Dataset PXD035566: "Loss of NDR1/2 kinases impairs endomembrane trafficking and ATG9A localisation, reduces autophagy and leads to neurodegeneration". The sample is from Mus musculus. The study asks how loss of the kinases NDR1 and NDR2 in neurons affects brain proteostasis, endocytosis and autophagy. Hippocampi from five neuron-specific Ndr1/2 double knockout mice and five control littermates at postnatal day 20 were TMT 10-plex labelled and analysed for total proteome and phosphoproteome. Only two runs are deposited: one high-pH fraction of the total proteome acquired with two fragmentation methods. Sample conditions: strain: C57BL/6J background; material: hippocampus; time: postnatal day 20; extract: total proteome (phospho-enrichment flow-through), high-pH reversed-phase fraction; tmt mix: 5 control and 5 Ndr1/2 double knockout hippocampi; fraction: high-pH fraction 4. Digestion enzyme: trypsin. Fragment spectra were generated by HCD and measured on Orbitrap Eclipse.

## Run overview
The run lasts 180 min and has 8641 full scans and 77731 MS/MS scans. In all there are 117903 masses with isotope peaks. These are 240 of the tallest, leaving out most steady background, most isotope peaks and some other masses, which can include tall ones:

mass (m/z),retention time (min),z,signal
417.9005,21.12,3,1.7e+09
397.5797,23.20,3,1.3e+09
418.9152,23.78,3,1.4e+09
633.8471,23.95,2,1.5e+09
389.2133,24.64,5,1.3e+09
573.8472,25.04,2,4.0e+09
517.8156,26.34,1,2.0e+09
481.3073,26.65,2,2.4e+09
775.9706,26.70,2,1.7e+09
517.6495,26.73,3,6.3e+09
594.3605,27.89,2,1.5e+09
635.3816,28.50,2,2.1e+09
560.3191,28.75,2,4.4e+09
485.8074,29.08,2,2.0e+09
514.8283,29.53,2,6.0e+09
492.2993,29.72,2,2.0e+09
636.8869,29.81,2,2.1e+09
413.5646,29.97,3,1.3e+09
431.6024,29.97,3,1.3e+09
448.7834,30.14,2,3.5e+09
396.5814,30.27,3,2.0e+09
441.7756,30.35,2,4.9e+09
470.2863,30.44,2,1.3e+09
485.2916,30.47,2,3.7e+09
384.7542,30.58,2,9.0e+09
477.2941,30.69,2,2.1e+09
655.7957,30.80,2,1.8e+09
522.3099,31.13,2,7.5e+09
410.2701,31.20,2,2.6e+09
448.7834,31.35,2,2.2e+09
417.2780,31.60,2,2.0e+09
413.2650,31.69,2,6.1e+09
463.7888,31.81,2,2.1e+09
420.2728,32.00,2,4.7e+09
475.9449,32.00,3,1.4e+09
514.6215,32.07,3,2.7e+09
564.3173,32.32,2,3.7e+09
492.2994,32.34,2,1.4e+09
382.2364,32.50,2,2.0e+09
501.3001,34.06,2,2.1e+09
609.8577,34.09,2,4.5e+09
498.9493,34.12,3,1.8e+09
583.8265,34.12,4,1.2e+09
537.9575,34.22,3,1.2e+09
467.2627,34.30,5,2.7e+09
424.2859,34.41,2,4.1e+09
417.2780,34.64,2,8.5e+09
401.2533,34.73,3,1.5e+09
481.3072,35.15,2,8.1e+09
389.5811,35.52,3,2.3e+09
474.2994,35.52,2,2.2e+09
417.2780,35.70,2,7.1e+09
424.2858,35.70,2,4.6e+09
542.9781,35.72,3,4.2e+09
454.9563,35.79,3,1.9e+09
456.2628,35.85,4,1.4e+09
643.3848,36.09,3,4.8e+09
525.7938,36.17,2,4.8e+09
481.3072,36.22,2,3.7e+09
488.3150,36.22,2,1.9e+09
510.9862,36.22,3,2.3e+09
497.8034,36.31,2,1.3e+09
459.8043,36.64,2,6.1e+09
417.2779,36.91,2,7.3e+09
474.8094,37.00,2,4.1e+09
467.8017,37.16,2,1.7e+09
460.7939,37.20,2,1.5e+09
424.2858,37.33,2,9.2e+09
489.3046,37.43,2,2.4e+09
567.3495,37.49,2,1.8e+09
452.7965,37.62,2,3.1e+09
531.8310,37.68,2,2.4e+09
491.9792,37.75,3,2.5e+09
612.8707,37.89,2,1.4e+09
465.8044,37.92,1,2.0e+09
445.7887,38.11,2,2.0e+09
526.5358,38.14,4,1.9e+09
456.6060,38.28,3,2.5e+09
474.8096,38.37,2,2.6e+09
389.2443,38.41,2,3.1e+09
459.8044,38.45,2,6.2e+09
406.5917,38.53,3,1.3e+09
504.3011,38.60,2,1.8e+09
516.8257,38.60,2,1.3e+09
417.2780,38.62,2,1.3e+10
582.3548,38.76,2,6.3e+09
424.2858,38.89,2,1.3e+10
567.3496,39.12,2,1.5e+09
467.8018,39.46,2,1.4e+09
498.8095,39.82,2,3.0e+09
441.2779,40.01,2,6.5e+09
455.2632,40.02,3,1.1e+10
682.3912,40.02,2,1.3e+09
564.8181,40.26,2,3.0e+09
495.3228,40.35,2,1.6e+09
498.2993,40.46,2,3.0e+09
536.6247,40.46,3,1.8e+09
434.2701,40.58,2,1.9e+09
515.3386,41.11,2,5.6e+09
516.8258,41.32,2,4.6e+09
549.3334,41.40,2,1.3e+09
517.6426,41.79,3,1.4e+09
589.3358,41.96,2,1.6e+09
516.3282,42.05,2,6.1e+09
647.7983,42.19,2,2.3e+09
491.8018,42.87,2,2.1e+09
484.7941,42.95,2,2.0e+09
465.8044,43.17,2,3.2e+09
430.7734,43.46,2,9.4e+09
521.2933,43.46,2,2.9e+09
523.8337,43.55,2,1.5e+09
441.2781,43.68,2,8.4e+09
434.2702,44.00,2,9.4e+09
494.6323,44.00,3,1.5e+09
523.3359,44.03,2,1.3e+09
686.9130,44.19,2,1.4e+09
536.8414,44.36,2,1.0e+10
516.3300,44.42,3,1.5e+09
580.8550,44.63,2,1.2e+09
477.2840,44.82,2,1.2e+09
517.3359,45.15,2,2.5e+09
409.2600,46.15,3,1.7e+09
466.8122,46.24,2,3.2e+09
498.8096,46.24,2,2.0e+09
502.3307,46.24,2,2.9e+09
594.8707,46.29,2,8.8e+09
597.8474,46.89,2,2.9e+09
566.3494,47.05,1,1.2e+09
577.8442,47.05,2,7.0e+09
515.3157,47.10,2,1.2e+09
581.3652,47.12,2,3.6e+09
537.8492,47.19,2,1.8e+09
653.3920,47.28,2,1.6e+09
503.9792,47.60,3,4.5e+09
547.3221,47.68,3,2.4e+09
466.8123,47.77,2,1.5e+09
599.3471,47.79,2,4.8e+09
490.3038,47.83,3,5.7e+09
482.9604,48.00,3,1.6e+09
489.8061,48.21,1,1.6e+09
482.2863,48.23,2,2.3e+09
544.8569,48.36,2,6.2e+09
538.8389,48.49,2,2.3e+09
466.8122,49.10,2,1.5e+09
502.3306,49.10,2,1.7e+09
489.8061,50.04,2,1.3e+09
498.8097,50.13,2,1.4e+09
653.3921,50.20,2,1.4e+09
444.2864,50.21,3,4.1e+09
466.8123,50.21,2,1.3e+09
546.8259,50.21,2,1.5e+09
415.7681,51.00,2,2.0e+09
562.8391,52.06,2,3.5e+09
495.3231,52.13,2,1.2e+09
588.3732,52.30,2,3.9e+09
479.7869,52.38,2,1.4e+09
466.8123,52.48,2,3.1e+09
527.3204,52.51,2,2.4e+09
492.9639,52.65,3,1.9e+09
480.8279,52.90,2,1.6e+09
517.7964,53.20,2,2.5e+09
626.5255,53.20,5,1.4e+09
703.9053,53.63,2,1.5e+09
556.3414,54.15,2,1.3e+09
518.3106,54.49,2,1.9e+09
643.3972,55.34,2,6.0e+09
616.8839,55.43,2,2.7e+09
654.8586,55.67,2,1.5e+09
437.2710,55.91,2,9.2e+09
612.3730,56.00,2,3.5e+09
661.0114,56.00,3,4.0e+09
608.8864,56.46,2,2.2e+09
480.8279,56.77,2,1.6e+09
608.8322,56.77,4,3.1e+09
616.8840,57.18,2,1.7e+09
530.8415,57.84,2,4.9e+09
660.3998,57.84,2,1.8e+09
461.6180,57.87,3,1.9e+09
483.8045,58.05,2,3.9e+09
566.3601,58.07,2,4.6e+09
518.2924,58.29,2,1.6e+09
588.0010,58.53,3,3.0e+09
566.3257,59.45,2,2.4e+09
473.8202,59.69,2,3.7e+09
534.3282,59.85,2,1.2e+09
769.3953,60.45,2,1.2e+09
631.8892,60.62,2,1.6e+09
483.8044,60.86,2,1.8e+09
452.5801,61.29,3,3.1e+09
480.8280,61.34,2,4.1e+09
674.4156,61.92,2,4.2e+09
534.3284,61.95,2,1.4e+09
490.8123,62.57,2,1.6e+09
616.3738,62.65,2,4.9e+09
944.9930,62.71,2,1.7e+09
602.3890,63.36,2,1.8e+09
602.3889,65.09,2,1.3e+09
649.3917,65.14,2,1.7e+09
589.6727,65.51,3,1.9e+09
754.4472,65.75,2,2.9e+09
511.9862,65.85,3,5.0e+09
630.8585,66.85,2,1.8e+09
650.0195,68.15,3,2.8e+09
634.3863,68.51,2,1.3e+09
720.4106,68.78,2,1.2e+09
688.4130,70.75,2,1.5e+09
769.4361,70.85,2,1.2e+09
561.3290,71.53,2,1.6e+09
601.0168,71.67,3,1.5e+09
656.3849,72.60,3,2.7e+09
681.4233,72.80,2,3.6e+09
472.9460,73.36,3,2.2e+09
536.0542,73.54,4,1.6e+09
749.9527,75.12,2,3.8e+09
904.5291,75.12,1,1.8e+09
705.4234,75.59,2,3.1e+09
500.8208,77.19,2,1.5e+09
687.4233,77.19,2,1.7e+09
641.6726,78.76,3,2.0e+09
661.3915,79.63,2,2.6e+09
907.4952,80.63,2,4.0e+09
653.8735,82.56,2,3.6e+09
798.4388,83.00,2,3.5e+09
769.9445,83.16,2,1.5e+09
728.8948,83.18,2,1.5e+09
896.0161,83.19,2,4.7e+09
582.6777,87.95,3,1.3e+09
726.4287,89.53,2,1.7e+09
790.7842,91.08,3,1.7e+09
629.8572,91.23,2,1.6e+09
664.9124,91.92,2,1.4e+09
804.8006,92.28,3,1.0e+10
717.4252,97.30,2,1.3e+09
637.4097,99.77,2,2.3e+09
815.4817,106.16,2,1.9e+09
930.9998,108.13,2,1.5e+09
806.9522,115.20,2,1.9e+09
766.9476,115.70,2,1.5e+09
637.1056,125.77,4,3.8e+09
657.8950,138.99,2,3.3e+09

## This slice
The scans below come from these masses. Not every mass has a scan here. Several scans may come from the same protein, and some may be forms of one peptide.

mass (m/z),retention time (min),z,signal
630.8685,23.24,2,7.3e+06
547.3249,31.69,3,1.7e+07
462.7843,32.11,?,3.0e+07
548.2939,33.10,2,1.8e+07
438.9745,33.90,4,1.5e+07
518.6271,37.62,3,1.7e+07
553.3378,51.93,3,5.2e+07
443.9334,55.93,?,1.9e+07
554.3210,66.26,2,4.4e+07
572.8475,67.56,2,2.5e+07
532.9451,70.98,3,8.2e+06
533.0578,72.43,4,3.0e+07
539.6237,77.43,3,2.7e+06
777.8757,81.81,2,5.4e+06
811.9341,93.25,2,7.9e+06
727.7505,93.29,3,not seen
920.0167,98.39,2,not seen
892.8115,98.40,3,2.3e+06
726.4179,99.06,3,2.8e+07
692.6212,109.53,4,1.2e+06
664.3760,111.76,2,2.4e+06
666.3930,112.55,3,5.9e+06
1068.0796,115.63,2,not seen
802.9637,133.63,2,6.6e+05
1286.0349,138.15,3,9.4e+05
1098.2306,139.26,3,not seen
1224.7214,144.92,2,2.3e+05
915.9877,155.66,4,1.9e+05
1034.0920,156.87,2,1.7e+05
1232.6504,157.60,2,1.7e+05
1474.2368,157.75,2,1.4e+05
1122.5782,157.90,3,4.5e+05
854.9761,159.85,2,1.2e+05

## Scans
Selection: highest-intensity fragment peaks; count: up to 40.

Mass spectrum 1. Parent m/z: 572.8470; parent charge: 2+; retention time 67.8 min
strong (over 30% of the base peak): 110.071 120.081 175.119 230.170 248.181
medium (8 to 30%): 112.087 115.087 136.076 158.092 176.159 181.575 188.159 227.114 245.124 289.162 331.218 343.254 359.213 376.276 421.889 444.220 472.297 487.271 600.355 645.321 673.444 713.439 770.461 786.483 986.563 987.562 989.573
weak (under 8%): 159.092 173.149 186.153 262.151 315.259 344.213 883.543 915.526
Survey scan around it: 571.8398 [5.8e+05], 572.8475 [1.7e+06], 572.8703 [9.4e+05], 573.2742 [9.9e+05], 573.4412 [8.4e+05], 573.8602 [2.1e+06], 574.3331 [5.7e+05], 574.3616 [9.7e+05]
Labelled peaks: y1 at 175.119, y2 at 262.151, y7 at 786.483, b1 at 359.213, b2 at 487.271, b3 at 600.355, b4 at 713.439, b5 at 770.461, b6 at 883.543, y1-NH3 at 158.092, y2-NH3 at 245.124, a1 at 331.218, immonium R-NH3 at 112.087, cleaved tag at 230.170
What it could be:
1. (+229.16)-EQIIGLSR: 99%
Source protein: Dystroglycan 1 (Dag1, Q62165)

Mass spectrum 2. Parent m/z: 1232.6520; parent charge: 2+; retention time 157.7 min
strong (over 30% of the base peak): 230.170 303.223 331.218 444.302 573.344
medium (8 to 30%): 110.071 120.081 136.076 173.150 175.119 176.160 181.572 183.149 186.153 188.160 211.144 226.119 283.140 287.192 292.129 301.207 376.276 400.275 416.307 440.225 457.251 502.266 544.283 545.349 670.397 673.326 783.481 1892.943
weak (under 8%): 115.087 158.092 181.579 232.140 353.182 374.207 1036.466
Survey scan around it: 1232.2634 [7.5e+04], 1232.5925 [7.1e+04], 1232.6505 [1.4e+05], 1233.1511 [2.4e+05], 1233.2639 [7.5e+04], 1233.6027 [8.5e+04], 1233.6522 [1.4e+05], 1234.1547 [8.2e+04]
Labelled peaks: y1 at 175.119, y2 at 232.140, y4 at 457.251, y5 at 544.283, y6 at 673.326, y9 at 1036.466, b1 at 331.218, b2 at 444.302, b3 at 573.344, b4 at 670.397, b5 at 783.481, y1-NH3 at 158.092, y4-NH3 at 440.225, a1 at 303.223, a2 at 416.307, a3 at 545.349, int. PL-CO at 183.149, int. PL at 211.144, int. PQ at 226.119, int. PQG at 283.140, int. YQ at 292.129, int. PLY at 374.207, int. PLYQ at 502.266, immonium F at 120.081, immonium Y at 136.076, cleaved tag at 230.170
What it could be:
1. (+229.16)-TLEPLYQQLLSFEESPQGR: 99%
Source protein: Regulating synaptic membrane exocytosis protein 2 (Rims2, Q9EQZ7)

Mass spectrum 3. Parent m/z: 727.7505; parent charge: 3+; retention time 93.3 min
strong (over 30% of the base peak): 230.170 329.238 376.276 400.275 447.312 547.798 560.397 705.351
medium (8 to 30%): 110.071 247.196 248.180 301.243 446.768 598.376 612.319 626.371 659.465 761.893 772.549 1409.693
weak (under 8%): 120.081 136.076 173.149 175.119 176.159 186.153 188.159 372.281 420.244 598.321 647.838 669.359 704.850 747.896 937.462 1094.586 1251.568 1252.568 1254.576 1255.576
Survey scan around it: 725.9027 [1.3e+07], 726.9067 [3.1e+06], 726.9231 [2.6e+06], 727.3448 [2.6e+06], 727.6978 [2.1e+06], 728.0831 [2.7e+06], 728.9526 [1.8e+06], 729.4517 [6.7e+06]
Labelled peaks: y1 at 376.276, y2 at 447.312, y3 at 560.397, y4 at 659.465, y5 at 772.549, b1 at 420.244, b3^2 at 446.768, b5 at 1094.586, b5^2 at 547.798, b6^2 at 612.319, b7^2 at 647.838, b8 at 1409.693, b8^2 at 705.351, b9^2 at 761.893, cleaved tag at 230.170
What it could be:
1. (+229.16)-W(+3.99)K(+229.16)DSDEADLVLAK(+229.16): 90%
Source protein: Chromobox protein homolog 3 (Cbx3, P23198)

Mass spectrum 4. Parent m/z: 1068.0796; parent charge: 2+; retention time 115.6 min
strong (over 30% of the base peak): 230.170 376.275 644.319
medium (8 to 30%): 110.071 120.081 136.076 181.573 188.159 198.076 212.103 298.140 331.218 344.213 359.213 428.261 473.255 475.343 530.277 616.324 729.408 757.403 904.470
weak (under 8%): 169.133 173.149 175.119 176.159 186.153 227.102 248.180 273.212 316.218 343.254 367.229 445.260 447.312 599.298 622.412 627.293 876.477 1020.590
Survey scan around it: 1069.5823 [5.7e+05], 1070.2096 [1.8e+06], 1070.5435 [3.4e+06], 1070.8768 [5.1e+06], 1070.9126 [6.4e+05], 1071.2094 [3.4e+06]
Labelled peaks: y1 at 376.275, y2 at 475.343, y3 at 622.412, y7 at 1020.590, b1 at 344.213, b2 at 473.255, b3 at 530.277, b4 at 644.319, b5 at 757.403, b6 at 904.470, b4-NH3 at 627.293, a1 at 316.218, a2 at 445.260, a4 at 616.324, a5 at 729.408, a6 at 876.477, int. PEA at 298.140, immonium F at 120.081, cleaved tag at 230.170
What it could be:
1. (+229.16)-NEGNIFPNPEATFVK(+229.16): 99%
Source protein: FACT complex subunit SPT16 (Supt16h, Q920B9)

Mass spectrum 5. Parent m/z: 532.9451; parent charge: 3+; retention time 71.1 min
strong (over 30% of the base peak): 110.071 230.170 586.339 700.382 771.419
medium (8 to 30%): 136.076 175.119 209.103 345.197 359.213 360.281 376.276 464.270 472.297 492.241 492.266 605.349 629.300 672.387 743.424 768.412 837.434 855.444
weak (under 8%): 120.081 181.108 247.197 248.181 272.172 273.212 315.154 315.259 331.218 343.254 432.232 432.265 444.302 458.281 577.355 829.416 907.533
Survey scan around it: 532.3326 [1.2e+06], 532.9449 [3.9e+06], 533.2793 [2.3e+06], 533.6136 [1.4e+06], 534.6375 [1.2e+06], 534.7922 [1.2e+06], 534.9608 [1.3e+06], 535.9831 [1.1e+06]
Labelled peaks: y1 at 175.119, y4 at 492.241, y5 at 629.300, y5^2 at 315.154, y7 at 829.416, b1 at 345.197, b2 at 492.266, b3 at 605.349, b4 at 768.412, b5 at 855.444, b5-H2O at 837.434, a2 at 464.270, a3 at 577.355, immonium H at 110.071, immonium F at 120.081, immonium Y at 136.076, cleaved tag at 230.170
What it could be:
1. (+229.16)-DFIYSLHSTER: 99%
Source protein: Transmembrane protein 65 (Tmem65, Q4VAE3)

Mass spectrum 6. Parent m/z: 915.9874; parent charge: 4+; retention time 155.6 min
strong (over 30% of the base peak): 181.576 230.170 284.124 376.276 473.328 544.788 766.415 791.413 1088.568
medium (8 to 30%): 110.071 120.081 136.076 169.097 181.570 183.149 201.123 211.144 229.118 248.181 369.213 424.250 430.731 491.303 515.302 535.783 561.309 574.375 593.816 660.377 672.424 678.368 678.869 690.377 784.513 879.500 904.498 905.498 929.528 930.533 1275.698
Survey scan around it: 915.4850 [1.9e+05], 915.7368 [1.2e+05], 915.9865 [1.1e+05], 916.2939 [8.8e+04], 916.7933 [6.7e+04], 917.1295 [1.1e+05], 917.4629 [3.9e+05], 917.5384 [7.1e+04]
Labelled peaks: -
What it could be: none found

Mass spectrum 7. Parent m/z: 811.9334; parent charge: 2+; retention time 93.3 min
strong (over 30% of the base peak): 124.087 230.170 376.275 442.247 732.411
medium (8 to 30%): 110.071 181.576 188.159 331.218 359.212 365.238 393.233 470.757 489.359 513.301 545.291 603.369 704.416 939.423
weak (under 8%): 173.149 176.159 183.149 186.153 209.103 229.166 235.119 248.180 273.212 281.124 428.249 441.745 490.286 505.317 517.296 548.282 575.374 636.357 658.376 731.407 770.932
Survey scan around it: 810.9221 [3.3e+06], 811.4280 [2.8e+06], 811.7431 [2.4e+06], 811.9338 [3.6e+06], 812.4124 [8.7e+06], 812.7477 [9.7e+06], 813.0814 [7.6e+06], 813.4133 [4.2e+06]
Labelled peaks: y1 at 376.275, y2 at 489.359, b1 at 359.212, b2 at 545.291, b3 at 658.376, a1 at 331.218, a2 at 517.296, cleaved tag at 230.170
What it could be:
1. (+229.16)-EWLNSC(+57.02)DLK(+229.16): 99%
Source protein: FACT complex subunit SPT16 (Supt16h, Q920B9)

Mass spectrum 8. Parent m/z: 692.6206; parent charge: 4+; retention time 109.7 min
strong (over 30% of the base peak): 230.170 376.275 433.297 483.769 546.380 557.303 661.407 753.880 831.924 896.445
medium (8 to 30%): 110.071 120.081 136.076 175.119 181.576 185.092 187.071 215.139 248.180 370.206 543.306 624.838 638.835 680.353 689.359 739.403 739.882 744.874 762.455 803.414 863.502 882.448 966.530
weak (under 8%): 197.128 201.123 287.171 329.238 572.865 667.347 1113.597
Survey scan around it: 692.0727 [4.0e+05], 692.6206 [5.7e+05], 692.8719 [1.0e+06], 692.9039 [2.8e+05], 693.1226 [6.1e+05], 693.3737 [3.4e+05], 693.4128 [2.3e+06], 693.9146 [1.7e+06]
Labelled peaks: y1 at 376.275, y2 at 433.297, y3 at 546.380, y4 at 661.407, y5 at 762.455, y6 at 863.502, b4 at 739.403, b4^2 at 370.206, b6 at 966.530, b6^2 at 483.769, b7 at 1113.597, b7^2 at 557.303, b8^2 at 638.835, b9^2 at 689.359, b10^2 at 753.880, b11^2 at 803.414, b12^2 at 831.924, b13^2 at 896.445, b9-H2O^2 at 680.353, b10-H2O^2 at 744.874, int. GE at 187.071, int. IT-H2O at 197.128, int. IT at 215.139, immonium H at 110.071, immonium F at 120.081, immonium Y at 136.076, cleaved tag at 230.170
What it could be:
1. (+229.16)-RHTDVQFYTEVGEITTDLGK(+229.16): 99%
Source protein: FACT complex subunit SPT16 (Supt16h, Q920B9)

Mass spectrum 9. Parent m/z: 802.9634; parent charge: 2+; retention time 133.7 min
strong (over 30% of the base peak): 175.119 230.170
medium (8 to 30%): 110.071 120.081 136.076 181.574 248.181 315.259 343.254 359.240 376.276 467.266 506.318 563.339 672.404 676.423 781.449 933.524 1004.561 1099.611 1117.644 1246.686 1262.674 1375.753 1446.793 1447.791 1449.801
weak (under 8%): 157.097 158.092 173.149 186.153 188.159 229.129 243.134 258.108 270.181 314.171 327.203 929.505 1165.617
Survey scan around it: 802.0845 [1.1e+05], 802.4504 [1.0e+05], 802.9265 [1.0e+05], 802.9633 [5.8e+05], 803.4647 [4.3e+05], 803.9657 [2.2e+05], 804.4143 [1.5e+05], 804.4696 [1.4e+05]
Labelled peaks: y1 at 175.119, y3 at 359.240, y6 at 672.404, y8 at 929.505, y10 at 1099.611, y11 at 1262.674, b1 at 343.254, b2 at 506.318, b3 at 563.339, b4 at 676.423, b6 at 933.524, b7 at 1004.561, b8 at 1117.644, b9 at 1246.686, y1-NH3 at 158.092, y2-NH3 at 229.129, a1 at 315.259, int. LE at 243.134, int. QE at 258.108, int. EAL at 314.171, immonium Y at 136.076, cleaved tag at 230.170
What it could be:
1. (+229.16)-LYGLQEALEIAR: 99%
Source protein: Transcription factor 20 (Tcf20, Q9EPQ8)

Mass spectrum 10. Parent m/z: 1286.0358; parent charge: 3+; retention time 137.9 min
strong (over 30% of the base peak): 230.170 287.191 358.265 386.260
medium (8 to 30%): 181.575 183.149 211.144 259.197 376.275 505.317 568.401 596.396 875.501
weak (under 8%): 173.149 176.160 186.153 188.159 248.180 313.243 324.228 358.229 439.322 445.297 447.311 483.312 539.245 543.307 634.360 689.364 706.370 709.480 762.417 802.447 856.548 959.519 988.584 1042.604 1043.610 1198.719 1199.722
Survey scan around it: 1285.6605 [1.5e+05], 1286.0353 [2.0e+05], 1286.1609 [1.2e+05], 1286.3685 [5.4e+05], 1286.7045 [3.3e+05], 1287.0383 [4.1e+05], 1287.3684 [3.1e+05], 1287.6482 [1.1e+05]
Labelled peaks: y1 at 376.275, y2 at 505.317, y3 at 634.360, y4 at 762.417, y5 at 875.501, y6 at 988.584, y8 at 1198.719, b1 at 287.191, b2 at 386.260, b3 at 483.312, b4 at 596.396, b5 at 709.480, b6 at 856.548, b8 at 1042.604, a1 at 259.197, a2 at 358.265, a4 at 568.401, int. PI-CO at 183.149, int. PI at 211.144, int. PII at 324.228, int. SK(+229.16) at 445.297, cleaved tag at 230.170, y8 M+1 at 1199.722
What it could be:
1. (+229.16)-GVPIIFADELDDSK(+229.16)PPPSSSM(+15.99)PLILQEEK(+229.16): 99%
Source protein: Dystroglycan 1 (Dag1, Q62165)

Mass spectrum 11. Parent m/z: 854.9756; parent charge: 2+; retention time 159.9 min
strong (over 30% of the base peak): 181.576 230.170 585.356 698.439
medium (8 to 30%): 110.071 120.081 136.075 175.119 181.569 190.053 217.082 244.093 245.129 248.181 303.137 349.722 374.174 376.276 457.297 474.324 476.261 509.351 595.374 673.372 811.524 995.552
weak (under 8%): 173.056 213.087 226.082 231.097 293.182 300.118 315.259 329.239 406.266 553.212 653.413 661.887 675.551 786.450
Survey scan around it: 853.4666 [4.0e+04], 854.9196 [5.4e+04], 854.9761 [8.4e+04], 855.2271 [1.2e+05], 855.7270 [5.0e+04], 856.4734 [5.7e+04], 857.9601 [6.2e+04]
Labelled peaks: -
What it could be: unassigned

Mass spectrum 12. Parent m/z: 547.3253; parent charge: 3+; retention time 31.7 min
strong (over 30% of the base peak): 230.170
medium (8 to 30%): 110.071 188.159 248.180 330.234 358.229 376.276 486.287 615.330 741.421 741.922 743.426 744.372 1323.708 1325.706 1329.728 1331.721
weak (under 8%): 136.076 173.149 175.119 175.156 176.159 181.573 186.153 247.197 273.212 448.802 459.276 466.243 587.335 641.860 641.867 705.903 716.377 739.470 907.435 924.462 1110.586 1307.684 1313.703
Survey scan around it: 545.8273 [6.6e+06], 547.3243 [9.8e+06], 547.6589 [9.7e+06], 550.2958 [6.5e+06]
Labelled peaks: y1 at 376.276, y3^2 at 448.802, y6^2 at 641.867, b1 at 358.229, b2 at 486.287, b3 at 615.330, b4 at 744.372, b5 at 907.435, a1 at 330.234, a3 at 587.335, a4 at 716.377, immonium Y at 136.076, cleaved tag at 230.170
What it could be:
1. (+229.16)-QQEEYK(+229.16)K(+229.16): 99%
Source protein: Ubiquitin-like modifier-activating enzyme 5 (Uba5, Q8VE47)

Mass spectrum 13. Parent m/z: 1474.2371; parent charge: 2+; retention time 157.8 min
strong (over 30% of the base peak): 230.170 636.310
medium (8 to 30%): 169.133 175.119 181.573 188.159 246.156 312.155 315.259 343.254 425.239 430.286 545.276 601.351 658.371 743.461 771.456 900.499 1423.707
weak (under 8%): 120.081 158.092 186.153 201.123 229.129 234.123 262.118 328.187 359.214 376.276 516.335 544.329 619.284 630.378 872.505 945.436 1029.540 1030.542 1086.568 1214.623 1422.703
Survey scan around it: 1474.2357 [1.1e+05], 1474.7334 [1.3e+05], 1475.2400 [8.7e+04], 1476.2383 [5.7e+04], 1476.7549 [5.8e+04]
Labelled peaks: y1 at 175.119, y2 at 246.156, y5 at 636.310, y12 at 1422.703, b1 at 343.254, b2 at 430.286, b3 at 544.329, b4 at 601.351, b5 at 658.371, b6 at 771.456, b7 at 900.499, b8 at 1029.540, b9 at 1086.568, b10 at 1214.623, y1-NH3 at 158.092, y2-NH3 at 229.129, y5-NH3 at 619.284, a1 at 315.259, a3 at 516.335, a5 at 630.378, a6 at 743.461, a7 at 872.505, int. LS at 201.123, int. NF-CO at 234.123, int. NF at 262.118, int. PVD at 312.155, int. VDL at 328.187, int. PVDL at 425.239, immonium F at 120.081, cleaved tag at 230.170, b8 M+1 at 1030.542
What it could be:
1. (+229.16)-ISNGGLEEGQPVDLVLSC(+57.02)VDNFEAR: 99%
Source protein: Ubiquitin-like modifier-activating enzyme 5 (Uba5, Q8VE47)

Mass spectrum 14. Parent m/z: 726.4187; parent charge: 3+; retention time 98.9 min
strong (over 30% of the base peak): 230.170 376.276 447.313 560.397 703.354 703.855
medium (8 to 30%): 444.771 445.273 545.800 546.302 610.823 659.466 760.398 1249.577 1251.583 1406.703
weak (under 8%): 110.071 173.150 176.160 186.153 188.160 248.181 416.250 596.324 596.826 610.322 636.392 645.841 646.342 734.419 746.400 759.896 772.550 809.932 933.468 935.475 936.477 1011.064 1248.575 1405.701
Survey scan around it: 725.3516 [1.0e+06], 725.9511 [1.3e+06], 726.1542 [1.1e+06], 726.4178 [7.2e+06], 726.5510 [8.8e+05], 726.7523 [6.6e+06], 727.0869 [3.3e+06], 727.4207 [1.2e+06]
Relative to scan 3, the neutral mass is about 4.00 Da lighter. Shared peaks include that scan's y1, y2, y3, y4 and y5. Moved by the same mass, divided by the ion's charge: that scan's b1 to 416.250, b3^2 to 444.771, b5^2 to 545.800, b6^2 to 610.322, b7^2 to 645.841.
Labelled peaks: y1 at 376.276, y2 at 447.313, y3 at 560.397, y4 at 659.466, y5 at 772.550, b1 at 416.250, b3^2 at 444.771, b5^2 at 545.800, b6^2 at 610.322, b7^2 at 645.841, b8 at 1405.701, b8^2 at 703.354, b9^2 at 759.896, cleaved tag at 230.170, b3^2 M+1 at 445.273, b7^2 M+1 at 646.342
What it could be:
1. (+229.16)-WK(+229.16)DSDEADLVLAK(+229.16): 99%
Source protein: Chromobox protein homolog 3 (Cbx3, P23198)

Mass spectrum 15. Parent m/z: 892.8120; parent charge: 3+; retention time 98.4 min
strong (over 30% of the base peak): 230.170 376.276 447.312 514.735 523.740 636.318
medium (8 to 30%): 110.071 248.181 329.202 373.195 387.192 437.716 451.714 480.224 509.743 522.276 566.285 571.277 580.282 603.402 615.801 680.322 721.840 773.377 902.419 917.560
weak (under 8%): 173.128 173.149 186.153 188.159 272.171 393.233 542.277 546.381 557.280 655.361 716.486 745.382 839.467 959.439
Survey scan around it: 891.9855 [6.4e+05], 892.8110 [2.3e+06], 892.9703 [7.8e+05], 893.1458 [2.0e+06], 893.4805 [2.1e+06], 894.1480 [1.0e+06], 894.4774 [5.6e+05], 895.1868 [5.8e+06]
Labelled peaks: y1 at 376.276, y2 at 447.312, y3 at 546.381, y4 at 603.402, y5 at 716.486, y7 at 917.560, b1 at 393.233, b2 at 522.276, b3 at 636.318, b4 at 773.377, b4^2 at 387.192, b5 at 902.419, b5^2 at 451.714, b6 at 959.439, b6^2 at 480.224, b7^2 at 523.740, b8^2 at 580.282, b9^2 at 615.801, b10^2 at 680.322, b7-H2O^2 at 514.735, b8-H2O^2 at 571.277, b11-H2O^2 at 721.840, a4 at 745.382, immonium H at 110.071, cleaved tag at 230.170
What it could be:
1. (+229.16)-YENHEGSLAETVSISNLGVAK(+229.16): 99%
Source protein: Cation-independent mannose-6-phosphate receptor (Igf2r, Q07113)

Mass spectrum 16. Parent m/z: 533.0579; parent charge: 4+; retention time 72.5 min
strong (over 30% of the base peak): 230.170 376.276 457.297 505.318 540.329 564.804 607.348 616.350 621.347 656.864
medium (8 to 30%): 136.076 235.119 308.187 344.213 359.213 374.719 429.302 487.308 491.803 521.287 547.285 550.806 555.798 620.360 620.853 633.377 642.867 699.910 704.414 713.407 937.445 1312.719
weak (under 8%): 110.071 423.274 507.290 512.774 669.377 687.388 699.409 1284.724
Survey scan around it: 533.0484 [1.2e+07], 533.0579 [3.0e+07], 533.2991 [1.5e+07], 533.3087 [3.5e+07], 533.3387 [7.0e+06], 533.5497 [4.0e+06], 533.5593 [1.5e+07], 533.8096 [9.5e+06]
Labelled peaks: y1 at 376.276, y2 at 505.318, y3 at 633.377, y4 at 704.414, b1 at 359.213, b6^2 at 521.287, b7^2 at 564.804, b8^2 at 621.347, b9 at 1312.719, b9^2 at 656.864, b10^2 at 713.407, y2-H2O at 487.308, y3-NH3 at 616.350, y3-H2O^2 at 308.187, y4-NH3 at 687.388, b4-NH3^2 at 374.719, b6-NH3^2 at 512.774, b7-H2O^2 at 555.798, a9 at 1284.724, immonium H at 110.071, cleaved tag at 230.170
What it could be:
1. (+229.16)-ELHRFESIAIAQEK(+229.16): 99%
Source protein: Transmembrane protein 65 (Tmem65, Q4VAE3)

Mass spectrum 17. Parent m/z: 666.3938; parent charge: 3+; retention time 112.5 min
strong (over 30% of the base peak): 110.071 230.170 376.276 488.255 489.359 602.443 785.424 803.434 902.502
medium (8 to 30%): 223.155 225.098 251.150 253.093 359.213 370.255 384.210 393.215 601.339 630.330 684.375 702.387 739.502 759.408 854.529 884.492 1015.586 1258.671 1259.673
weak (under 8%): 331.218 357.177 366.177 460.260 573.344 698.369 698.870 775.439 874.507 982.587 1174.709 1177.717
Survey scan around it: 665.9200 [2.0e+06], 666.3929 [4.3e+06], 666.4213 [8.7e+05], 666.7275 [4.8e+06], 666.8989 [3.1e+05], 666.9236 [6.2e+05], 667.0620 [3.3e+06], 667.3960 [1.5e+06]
Labelled peaks: y1 at 376.276, y2 at 489.359, y3 at 602.443, y4 at 739.502, y4^2 at 370.255, y5 at 854.529, y6 at 982.587, b1 at 359.213, b2 at 488.255, b3 at 601.339, b4 at 702.387, b5 at 803.434, b6 at 902.502, b7 at 1015.586, b9 at 1258.671, b10^2 at 698.369, y8-NH3 at 1177.717, b4-H2O at 684.375, b5-H2O at 785.424, b6-H2O at 884.492, a1 at 331.218, a2 at 460.260, a3 at 573.344, a5 at 775.439, a6 at 874.507, int. HL-CO at 223.155, int. DH-CO at 225.098, int. HL at 251.150, int. DH at 253.093, int. LQD at 357.177, int. DHL at 366.177, immonium H at 110.071, cleaved tag at 230.170, b10^2 M+1 at 698.870, b9 M+1 at 1259.673
What it could be:
1. (+229.16)-EEITTVLQDHLLK(+229.16): 99%
Source protein: E3 ubiquitin-protein ligase listerin (Ltn1, Q6A009)

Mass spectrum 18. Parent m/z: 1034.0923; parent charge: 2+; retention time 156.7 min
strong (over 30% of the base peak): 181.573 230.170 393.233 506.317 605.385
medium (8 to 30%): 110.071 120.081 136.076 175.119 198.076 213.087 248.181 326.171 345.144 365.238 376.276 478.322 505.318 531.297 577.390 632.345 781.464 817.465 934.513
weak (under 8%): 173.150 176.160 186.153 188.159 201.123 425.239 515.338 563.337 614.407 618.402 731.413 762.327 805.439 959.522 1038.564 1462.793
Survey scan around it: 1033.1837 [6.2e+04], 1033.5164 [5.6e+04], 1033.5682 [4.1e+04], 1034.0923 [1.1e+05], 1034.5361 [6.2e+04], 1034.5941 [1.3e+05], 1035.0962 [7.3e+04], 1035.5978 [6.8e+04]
Labelled peaks: y1 at 376.276, y2 at 505.318, y3 at 618.402, y4 at 781.464, y6 at 1038.564, y10 at 1462.793, b1 at 393.233, b2 at 506.317, b3 at 605.385, b5 at 817.465, a1 at 365.238, a2 at 478.322, a3 at 577.390, int. PD at 213.087, int. PDL at 326.171, int. LVPD at 425.239, immonium Y at 136.076, cleaved tag at 230.170
What it could be:
1. (+229.16)-YLVPDLVQEYIEK(+229.16): 99%
Source protein: Nicotinamide/nicotinic acid mononucleotide adenylyltransferase 1 (Nmnat1, Q9EPA7)

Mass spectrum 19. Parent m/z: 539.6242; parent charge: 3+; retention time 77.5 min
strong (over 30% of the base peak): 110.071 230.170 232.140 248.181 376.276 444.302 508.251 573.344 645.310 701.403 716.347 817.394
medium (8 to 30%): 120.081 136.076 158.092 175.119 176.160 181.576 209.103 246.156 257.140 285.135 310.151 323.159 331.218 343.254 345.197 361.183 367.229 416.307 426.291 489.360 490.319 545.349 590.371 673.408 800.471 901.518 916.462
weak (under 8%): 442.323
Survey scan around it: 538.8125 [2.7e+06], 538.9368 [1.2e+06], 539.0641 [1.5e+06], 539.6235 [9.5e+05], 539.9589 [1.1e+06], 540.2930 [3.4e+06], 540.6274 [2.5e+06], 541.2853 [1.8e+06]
Labelled peaks: y1 at 175.119, y2 at 232.140, y3 at 361.183, y4 at 508.251, y5 at 645.310, y5^2 at 323.159, y6 at 716.347, y7 at 817.394, y8 at 916.462, b1 at 331.218, b2 at 444.302, b3 at 573.344, b4 at 701.403, b5 at 800.471, b6 at 901.518, y1-NH3 at 158.092, b2-H2O at 426.291, a2 at 416.307, a3 at 545.349, a4 at 673.408, int. AH at 209.103, int. HF-CO at 257.140, int. HF at 285.135, int. TAH at 310.151, immonium H at 110.071, immonium F at 120.081, cleaved tag at 230.170
What it could be:
1. (+229.16)-TLEQVTAHFEGR: 99%
Source protein: Solute carrier family 2, facilitated glucose transporter member 8 (Slc2a8, Q9JIF3)

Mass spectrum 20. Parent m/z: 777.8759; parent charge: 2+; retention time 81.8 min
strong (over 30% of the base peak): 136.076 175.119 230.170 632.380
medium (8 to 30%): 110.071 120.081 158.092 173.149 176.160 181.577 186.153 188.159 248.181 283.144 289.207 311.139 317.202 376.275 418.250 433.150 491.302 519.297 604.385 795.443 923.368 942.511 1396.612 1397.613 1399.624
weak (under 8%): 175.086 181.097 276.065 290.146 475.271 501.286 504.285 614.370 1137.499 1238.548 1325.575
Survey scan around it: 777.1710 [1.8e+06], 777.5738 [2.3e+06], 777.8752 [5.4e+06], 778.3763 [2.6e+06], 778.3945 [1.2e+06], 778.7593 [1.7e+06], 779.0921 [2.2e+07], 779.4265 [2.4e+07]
Labelled peaks: y1 at 175.119, y2 at 290.146, y6 at 923.368, y8 at 1137.499, y9 at 1238.548, b1 at 317.202, b2 at 418.250, b3 at 519.297, b4 at 632.380, b5 at 795.443, b6 at 942.511, y1-NH3 at 158.092, y3-NH3 at 433.150, b3-H2O at 501.286, b4-H2O at 614.370, a1 at 289.207, a3 at 491.302, a4 at 604.385, int. C(+57.02)D at 276.065, int. YF-CO at 283.144, int. YF at 311.139, immonium F at 120.081, immonium Y at 136.076, cleaved tag at 230.170
What it could be:
1. (+229.16)-STTIYFYC(+57.02)DR: 99%
Source protein: Cation-independent mannose-6-phosphate receptor (Igf2r, Q07113)

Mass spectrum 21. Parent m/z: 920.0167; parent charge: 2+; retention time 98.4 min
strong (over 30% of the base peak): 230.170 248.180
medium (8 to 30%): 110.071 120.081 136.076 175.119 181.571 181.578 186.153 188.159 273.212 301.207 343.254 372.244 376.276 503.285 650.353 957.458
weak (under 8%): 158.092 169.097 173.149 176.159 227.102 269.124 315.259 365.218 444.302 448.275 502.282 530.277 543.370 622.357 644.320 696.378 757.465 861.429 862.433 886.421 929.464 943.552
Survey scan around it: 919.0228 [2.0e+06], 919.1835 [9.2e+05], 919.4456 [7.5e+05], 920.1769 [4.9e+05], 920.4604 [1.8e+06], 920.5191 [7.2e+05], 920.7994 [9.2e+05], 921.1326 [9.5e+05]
Labelled peaks: y1 at 175.119, b3 at 530.277, b4 at 644.320, b7 at 886.421, b8 at 957.458, y1-NH3 at 158.092, a3 at 502.282, a8 at 929.464, cleaved tag at 230.170
What it could be:
1. (+229.16)-GNENANGAPAITLLVR: 90%
Source protein: FACT complex subunit SPT16 (Supt16h, Q920B9)

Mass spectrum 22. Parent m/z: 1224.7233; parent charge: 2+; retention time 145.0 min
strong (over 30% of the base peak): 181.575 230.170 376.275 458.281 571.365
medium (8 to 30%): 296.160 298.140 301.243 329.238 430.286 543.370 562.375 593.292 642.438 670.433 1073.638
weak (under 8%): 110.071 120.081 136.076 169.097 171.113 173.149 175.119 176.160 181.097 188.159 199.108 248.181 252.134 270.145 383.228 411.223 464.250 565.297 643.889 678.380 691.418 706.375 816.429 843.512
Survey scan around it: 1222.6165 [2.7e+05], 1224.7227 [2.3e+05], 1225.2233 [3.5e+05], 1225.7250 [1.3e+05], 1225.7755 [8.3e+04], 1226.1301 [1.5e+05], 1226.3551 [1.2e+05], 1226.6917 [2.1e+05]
Labelled peaks: y1 at 376.275, y3 at 562.375, y4 at 691.418, y8 at 1073.638, b1 at 329.238, b2 at 458.281, b3 at 571.365, b4 at 670.433, a1 at 301.243, a2 at 430.286, a3 at 543.370, a4 at 642.438, int. PA at 169.097, int. PT-CO at 171.113, int. PT-H2O at 181.097, int. PT at 199.108, int. TPA-H2O at 252.134, int. TPA at 270.145, int. PPT at 296.160, int. PAE at 298.140, int. IPTA at 383.228, int. PAEI at 411.223, int. PPTPA at 464.250, int. PPTPAE at 593.292, cleaved tag at 230.170
What it could be:
1. (+229.16)-VELVPPTPAEIPTAIQ(+0.98)SVK(+229.16): 80%
Source protein: ATP synthase F(0) complex subunit g, mitochondrial (Atp5mg, Q9CPQ8), if the peptide is right

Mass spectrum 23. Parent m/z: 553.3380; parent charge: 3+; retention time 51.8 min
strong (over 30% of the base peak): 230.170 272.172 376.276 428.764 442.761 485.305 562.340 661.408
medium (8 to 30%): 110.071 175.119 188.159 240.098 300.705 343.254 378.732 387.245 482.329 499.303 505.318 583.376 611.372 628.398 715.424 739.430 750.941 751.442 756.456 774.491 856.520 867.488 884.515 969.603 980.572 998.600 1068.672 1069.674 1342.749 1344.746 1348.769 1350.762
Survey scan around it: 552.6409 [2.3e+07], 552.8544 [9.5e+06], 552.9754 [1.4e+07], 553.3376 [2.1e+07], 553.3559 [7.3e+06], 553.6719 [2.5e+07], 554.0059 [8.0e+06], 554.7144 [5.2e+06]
Labelled peaks: y1 at 376.276, y2 at 505.318, y3 at 562.340, y4 at 661.408, y5 at 774.491, b1 at 343.254, b3 at 628.398, b4 at 756.456, b4^2 at 378.732, b5 at 884.515, b5^2 at 442.761, b6^2 at 499.303, b2-NH3 at 482.329, b3-NH3 at 611.372, b4-NH3 at 739.430, b5-NH3 at 867.488, b6-NH3 at 980.572, a5 at 856.520, cleaved tag at 230.170
What it could be:
1. (+229.16)-LREQQLVGEK(+229.16): 99%
Source protein: Dystroglycan 1 (Dag1, Q62165)

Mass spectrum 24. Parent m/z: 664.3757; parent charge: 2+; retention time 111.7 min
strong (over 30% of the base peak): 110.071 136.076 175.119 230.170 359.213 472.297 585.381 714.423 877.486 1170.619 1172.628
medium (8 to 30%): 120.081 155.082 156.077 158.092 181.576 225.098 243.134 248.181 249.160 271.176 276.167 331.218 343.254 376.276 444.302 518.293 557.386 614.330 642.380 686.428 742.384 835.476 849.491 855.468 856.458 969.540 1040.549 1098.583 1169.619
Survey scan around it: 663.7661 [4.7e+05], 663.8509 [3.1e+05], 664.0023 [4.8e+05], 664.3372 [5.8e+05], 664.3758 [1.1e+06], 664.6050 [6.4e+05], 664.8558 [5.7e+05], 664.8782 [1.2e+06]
Labelled peaks: y1 at 175.119, y4 at 614.330, y6 at 856.458, y7 at 969.540, b1 at 359.213, b2 at 472.297, b3 at 585.381, b4 at 714.423, b5 at 877.486, b6 at 1040.549, y1-NH3 at 158.092, y2-NH3 at 271.176, a1 at 331.218, a2 at 444.302, a3 at 557.386, a4 at 686.428, a5 at 849.491, int. IE at 243.134, immonium Y at 136.076, cleaved tag at 230.170
What it could be:
1. (+229.16)-EIIEYYLR: 99%
Source protein: SEC14-like protein 1 (Sec14l1, A8Y5H7)

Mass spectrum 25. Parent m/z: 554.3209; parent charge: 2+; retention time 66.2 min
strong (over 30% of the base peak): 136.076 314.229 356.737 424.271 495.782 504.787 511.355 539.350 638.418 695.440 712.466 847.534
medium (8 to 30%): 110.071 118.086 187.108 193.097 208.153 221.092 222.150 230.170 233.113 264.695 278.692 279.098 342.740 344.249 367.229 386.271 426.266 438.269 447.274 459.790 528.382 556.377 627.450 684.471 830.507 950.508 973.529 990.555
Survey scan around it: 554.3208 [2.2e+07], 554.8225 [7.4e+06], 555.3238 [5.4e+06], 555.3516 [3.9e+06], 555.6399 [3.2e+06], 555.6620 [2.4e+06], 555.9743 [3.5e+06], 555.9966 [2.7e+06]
Labelled peaks: y1 at 118.086, y2 at 233.113, b1 at 386.271, b3 at 556.377, b5 at 712.466, b5^2 at 356.737, b6^2 at 438.269, b7 at 990.555, b7^2 at 495.782, b2-NH3 at 426.266, b3-NH3 at 539.350, b4-NH3 at 638.418, b5-NH3 at 695.440, b7-NH3 at 973.529, a3 at 528.382, a5 at 684.471, int. GY-CO at 193.097, int. GY at 221.092, int. YD at 279.098, immonium Y at 136.076, cleaved tag at 230.170
What it could be:
1. (+229.16)-RGIVGYDV: 99%
Source protein: ATP synthase F(0) complex subunit g, mitochondrial (Atp5mg, Q9CPQ8)

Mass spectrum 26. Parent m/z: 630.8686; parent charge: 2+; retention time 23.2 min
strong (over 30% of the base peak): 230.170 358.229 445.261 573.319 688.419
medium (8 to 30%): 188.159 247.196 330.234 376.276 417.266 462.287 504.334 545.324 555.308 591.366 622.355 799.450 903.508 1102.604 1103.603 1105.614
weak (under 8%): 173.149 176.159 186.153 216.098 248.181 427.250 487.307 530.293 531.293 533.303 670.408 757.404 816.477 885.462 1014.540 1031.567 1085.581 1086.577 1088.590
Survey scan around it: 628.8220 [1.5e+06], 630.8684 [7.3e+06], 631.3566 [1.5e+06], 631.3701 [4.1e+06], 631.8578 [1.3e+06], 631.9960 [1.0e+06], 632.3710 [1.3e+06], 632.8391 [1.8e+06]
Labelled peaks: y1 at 376.276, y2 at 504.334, y3 at 591.366, y4 at 688.419, y5 at 816.477, y6 at 903.508, b1 at 358.229, b2 at 445.261, b3 at 573.319, b5 at 757.404, b6 at 885.462, y2-NH3 at 487.307, y4-H2O at 670.408, y5-NH3 at 799.450, b2-H2O at 427.250, b3-H2O at 555.308, a1 at 330.234, a2 at 417.266, a3 at 545.324, prec-NH3^2 at 622.355, int. SQ at 216.098, cleaved tag at 230.170
What it could be:
1. (+229.16)-QSQPSQK(+229.16): 99%
Source protein: TBC1 domain family member 22A (Tbc1d22a, Q8R5A6)

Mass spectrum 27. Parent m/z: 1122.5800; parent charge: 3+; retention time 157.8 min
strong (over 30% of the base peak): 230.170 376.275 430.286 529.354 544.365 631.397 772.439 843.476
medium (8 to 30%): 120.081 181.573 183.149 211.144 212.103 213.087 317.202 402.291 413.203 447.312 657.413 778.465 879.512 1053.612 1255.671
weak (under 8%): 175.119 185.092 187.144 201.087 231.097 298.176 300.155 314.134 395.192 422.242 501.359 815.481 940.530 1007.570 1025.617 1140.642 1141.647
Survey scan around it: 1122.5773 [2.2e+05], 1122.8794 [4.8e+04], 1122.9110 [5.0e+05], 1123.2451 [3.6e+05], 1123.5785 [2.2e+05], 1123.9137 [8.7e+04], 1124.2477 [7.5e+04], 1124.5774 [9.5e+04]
Labelled peaks: y1 at 376.275, y2 at 447.312, y3 at 544.365, y4 at 631.397, y5 at 778.465, y6 at 879.512, y7 at 1007.570, b1 at 317.202, b2 at 430.286, b3 at 529.354, b4 at 657.413, b5 at 772.439, b6 at 843.476, b7 at 940.530, b8 at 1053.612, b9 at 1140.642, b10 at 1255.671, a2 at 402.291, a3 at 501.359, a6 at 815.481, a8 at 1025.617, int. PL-CO at 183.149, int. SP at 185.092, int. AE at 201.087, int. PL at 211.144, int. TE-H2O at 213.087, int. TE at 231.097, int. PLS at 298.176, int. IEG at 300.155, int. PLSD at 413.203, immonium F at 120.081, cleaved tag at 230.170, b9 M+1 at 1141.647
What it could be:
1. (+229.16)-SLVQDAPLSDC(+57.02)TETIEGLAEQTFSPAK(+229.16): 99%
Source protein: Alpha-adducin (Add1, E9Q1K3)

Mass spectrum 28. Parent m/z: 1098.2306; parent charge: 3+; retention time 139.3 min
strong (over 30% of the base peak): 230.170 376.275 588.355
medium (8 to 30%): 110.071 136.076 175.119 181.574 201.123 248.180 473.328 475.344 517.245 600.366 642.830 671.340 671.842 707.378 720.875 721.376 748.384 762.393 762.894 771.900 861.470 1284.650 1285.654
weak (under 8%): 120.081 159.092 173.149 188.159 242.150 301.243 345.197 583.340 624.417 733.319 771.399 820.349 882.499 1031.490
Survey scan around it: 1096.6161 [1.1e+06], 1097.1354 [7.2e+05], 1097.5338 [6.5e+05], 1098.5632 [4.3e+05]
Labelled peaks: y1 at 376.275, y3 at 588.355, y4 at 748.384, y5 at 861.470, b3 at 600.366, b6 at 882.499, b9 at 1284.650, b9^2 at 642.830, b10^2 at 671.340, b11^2 at 720.875, b12^2 at 771.399, b3-NH3 at 583.340, b12-H2O^2 at 762.393, a1 at 301.243, int. VT at 201.123, int. LQ at 242.150, immonium Y at 136.076, immonium W at 159.092, cleaved tag at 230.170, b10^2 M+1 at 671.842, b11^2 M+1 at 721.376, b12-H2O^2 M+1 at 762.894, b12^2 M+1 at 771.900, b9 M+1 at 1285.654
What it could be:
1. (+229.16)-VRDGPQWTDGVTVLQYVDGDLC(+57.02)PDK(+229.16) at M+1: 90%
Source protein: Cation-independent mannose-6-phosphate receptor (Igf2r, Q07113)

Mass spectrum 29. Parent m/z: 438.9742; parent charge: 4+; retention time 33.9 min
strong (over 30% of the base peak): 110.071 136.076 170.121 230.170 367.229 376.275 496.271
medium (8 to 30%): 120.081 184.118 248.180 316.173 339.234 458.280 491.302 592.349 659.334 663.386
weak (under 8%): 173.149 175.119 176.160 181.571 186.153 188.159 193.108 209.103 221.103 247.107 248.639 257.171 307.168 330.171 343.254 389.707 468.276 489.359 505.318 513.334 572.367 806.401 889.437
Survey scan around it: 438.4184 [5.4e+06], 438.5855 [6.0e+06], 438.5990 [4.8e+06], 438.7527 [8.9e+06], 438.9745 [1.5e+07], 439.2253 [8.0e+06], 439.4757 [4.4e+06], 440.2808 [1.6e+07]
Labelled peaks: y1 at 376.275, y2 at 491.302, y3 at 592.349, y4 at 663.386, b1 at 367.229, b1^2 at 184.118, b2 at 496.271, b2^2 at 248.639, b3 at 659.334, b3^2 at 330.171, b4 at 806.401, b5-CH4SO at 889.437, a1 at 339.234, a2 at 468.276, int. HA at 209.103, immonium H at 110.071, immonium F at 120.081, immonium Y at 136.076, cleaved tag at 230.170
What it could be:
1. (+229.16)-HEYFM(+15.99)HATDK(+229.16): 99%
Source protein: Dystroglycan 1 (Dag1, Q62165)

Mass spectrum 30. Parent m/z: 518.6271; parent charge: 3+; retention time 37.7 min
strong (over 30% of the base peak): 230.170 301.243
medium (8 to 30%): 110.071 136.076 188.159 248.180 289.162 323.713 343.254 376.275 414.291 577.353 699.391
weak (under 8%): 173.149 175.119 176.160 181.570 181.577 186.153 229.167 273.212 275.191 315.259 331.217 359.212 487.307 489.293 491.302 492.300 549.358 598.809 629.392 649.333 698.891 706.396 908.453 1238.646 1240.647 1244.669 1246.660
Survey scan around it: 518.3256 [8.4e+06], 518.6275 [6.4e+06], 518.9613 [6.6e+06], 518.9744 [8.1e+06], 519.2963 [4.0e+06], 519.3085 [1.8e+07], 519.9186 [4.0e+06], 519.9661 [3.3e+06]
Labelled peaks: y1 at 376.275, y3^2 at 323.713, b1 at 343.254, b2 at 414.291, b3 at 577.353, b4 at 706.396, b6 at 908.453, y3-NH3 at 629.392, a1 at 315.259, a3 at 549.358, immonium Y at 136.076, cleaved tag at 230.170
What it could be:
1. (+229.16)-LAYESDNRK(+229.16): 99%
Source protein: Tetratricopeptide repeat protein 19, mitochondrial (Ttc19, Q8CC21)

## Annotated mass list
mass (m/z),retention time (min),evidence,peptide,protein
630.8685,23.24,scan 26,(+229.16)-QSQPSQK(+229.16),Tbc1d22a
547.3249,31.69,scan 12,(+229.16)-QQEEYK(+229.16)K(+229.16),Uba5
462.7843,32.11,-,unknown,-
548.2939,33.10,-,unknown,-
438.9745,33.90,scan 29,(+229.16)-HEYFM(+15.99)HATDK(+229.16),Dag1
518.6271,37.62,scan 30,(+229.16)-LAYESDNRK(+229.16),Ttc19
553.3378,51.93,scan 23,(+229.16)-LREQQLVGEK(+229.16),Dag1
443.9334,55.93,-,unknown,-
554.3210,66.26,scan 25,(+229.16)-RGIVGYDV,Atp5mg
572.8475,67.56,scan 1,(+229.16)-EQIIGLSR,Dag1
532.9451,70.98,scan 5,(+229.16)-DFIYSLHSTER,Tmem65
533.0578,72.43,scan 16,(+229.16)-ELHRFESIAIAQEK(+229.16),Tmem65
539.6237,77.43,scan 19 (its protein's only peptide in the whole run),(+229.16)-TLEQVTAHFEGR,Slc2a8 (rests on one peptide)
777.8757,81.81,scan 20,(+229.16)-STTIYFYC(+57.02)DR,Igf2r
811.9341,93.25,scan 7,(+229.16)-EWLNSC(+57.02)DLK(+229.16),Supt16h
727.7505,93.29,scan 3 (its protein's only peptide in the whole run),(+229.16)-W(+3.99)K(+229.16)DSDEADLVLAK(+229.16),Cbx3 (rests on one peptide)
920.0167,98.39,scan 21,(+229.16)-GNENANGAPAITLLVR,Supt16h
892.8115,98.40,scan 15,(+229.16)-YENHEGSLAETVSISNLGVAK(+229.16),Igf2r
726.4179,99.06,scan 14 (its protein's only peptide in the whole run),(+229.16)-WK(+229.16)DSDEADLVLAK(+229.16),Cbx3 (rests on one peptide)
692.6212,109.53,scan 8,(+229.16)-RHTDVQFYTEVGEITTDLGK(+229.16),Supt16h
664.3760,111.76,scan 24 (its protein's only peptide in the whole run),(+229.16)-EIIEYYLR,Sec14l1 (rests on one peptide)
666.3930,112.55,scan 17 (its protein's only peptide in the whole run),(+229.16)-EEITTVLQDHLLK(+229.16),Ltn1 (rests on one peptide)
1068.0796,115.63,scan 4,(+229.16)-NEGNIFPNPEATFVK(+229.16),Supt16h
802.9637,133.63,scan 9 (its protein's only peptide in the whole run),(+229.16)-LYGLQEALEIAR,Tcf20 (rests on one peptide)
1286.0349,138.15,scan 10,(+229.16)-GVPIIFADELDDSK(+229.16)PPPSSSM(+15.99)PLILQEEK(+229.16),Dag1
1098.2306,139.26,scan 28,(+229.16)-VRDGPQWTDGVTVLQYVDGDLC(+57.02)PDK(+229.16) at M+1,Igf2r
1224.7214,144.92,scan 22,(+229.16)-VELVPPTPAEIPTAIQ(+0.98)SVK(+229.16) (uncertain),"Atp5mg, if the peptide is right"
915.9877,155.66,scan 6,unknown,-
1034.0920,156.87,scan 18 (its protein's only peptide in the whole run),(+229.16)-YLVPDLVQEYIEK(+229.16),Nmnat1 (rests on one peptide)
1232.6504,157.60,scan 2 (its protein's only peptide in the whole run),(+229.16)-TLEPLYQQLLSFEESPQGR,Rims2 (rests on one peptide)
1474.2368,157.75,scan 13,(+229.16)-ISNGGLEEGQPVDLVLSC(+57.02)VDNFEAR,Uba5
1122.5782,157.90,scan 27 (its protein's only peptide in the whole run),(+229.16)-SLVQDAPLSDC(+57.02)TETIEGLAEQTFSPAK(+229.16),Add1 (rests on one peptide)
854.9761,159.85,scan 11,unknown,-

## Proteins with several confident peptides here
- Scans 1, 10, 23 and 29: 4 peptides of Dystroglycan 1 (Dag1, Q62165). These scans cover residues 538-547, 571-580, 670-677 and 793-821 of its 893 residues.
- Scans 4, 7, 8 and 21: 4 peptides of FACT complex subunit SPT16 (Supt16h, Q920B9). These scans cover residues 93-108, 582-596, 734-753 and 884-892 of its 1047 residues.
- Scans 5 and 16: 2 peptides of Transmembrane protein 65 (Tmem65, Q4VAE3). These scans cover residues 68-78 and 84-97 of its 234 residues.
- Scans 12 and 13: 2 peptides of Ubiquitin-like modifier-activating enzyme 5 (Uba5, Q8VE47). These scans cover residues 162-186 and 309-315 of its 403 residues.
- Scans 15, 20 and 28: 3 peptides of Cation-independent mannose-6-phosphate receptor (Igf2r, Q07113). These scans cover residues 827-847, 1319-1328 and 1433-1457 of its 2483 residues.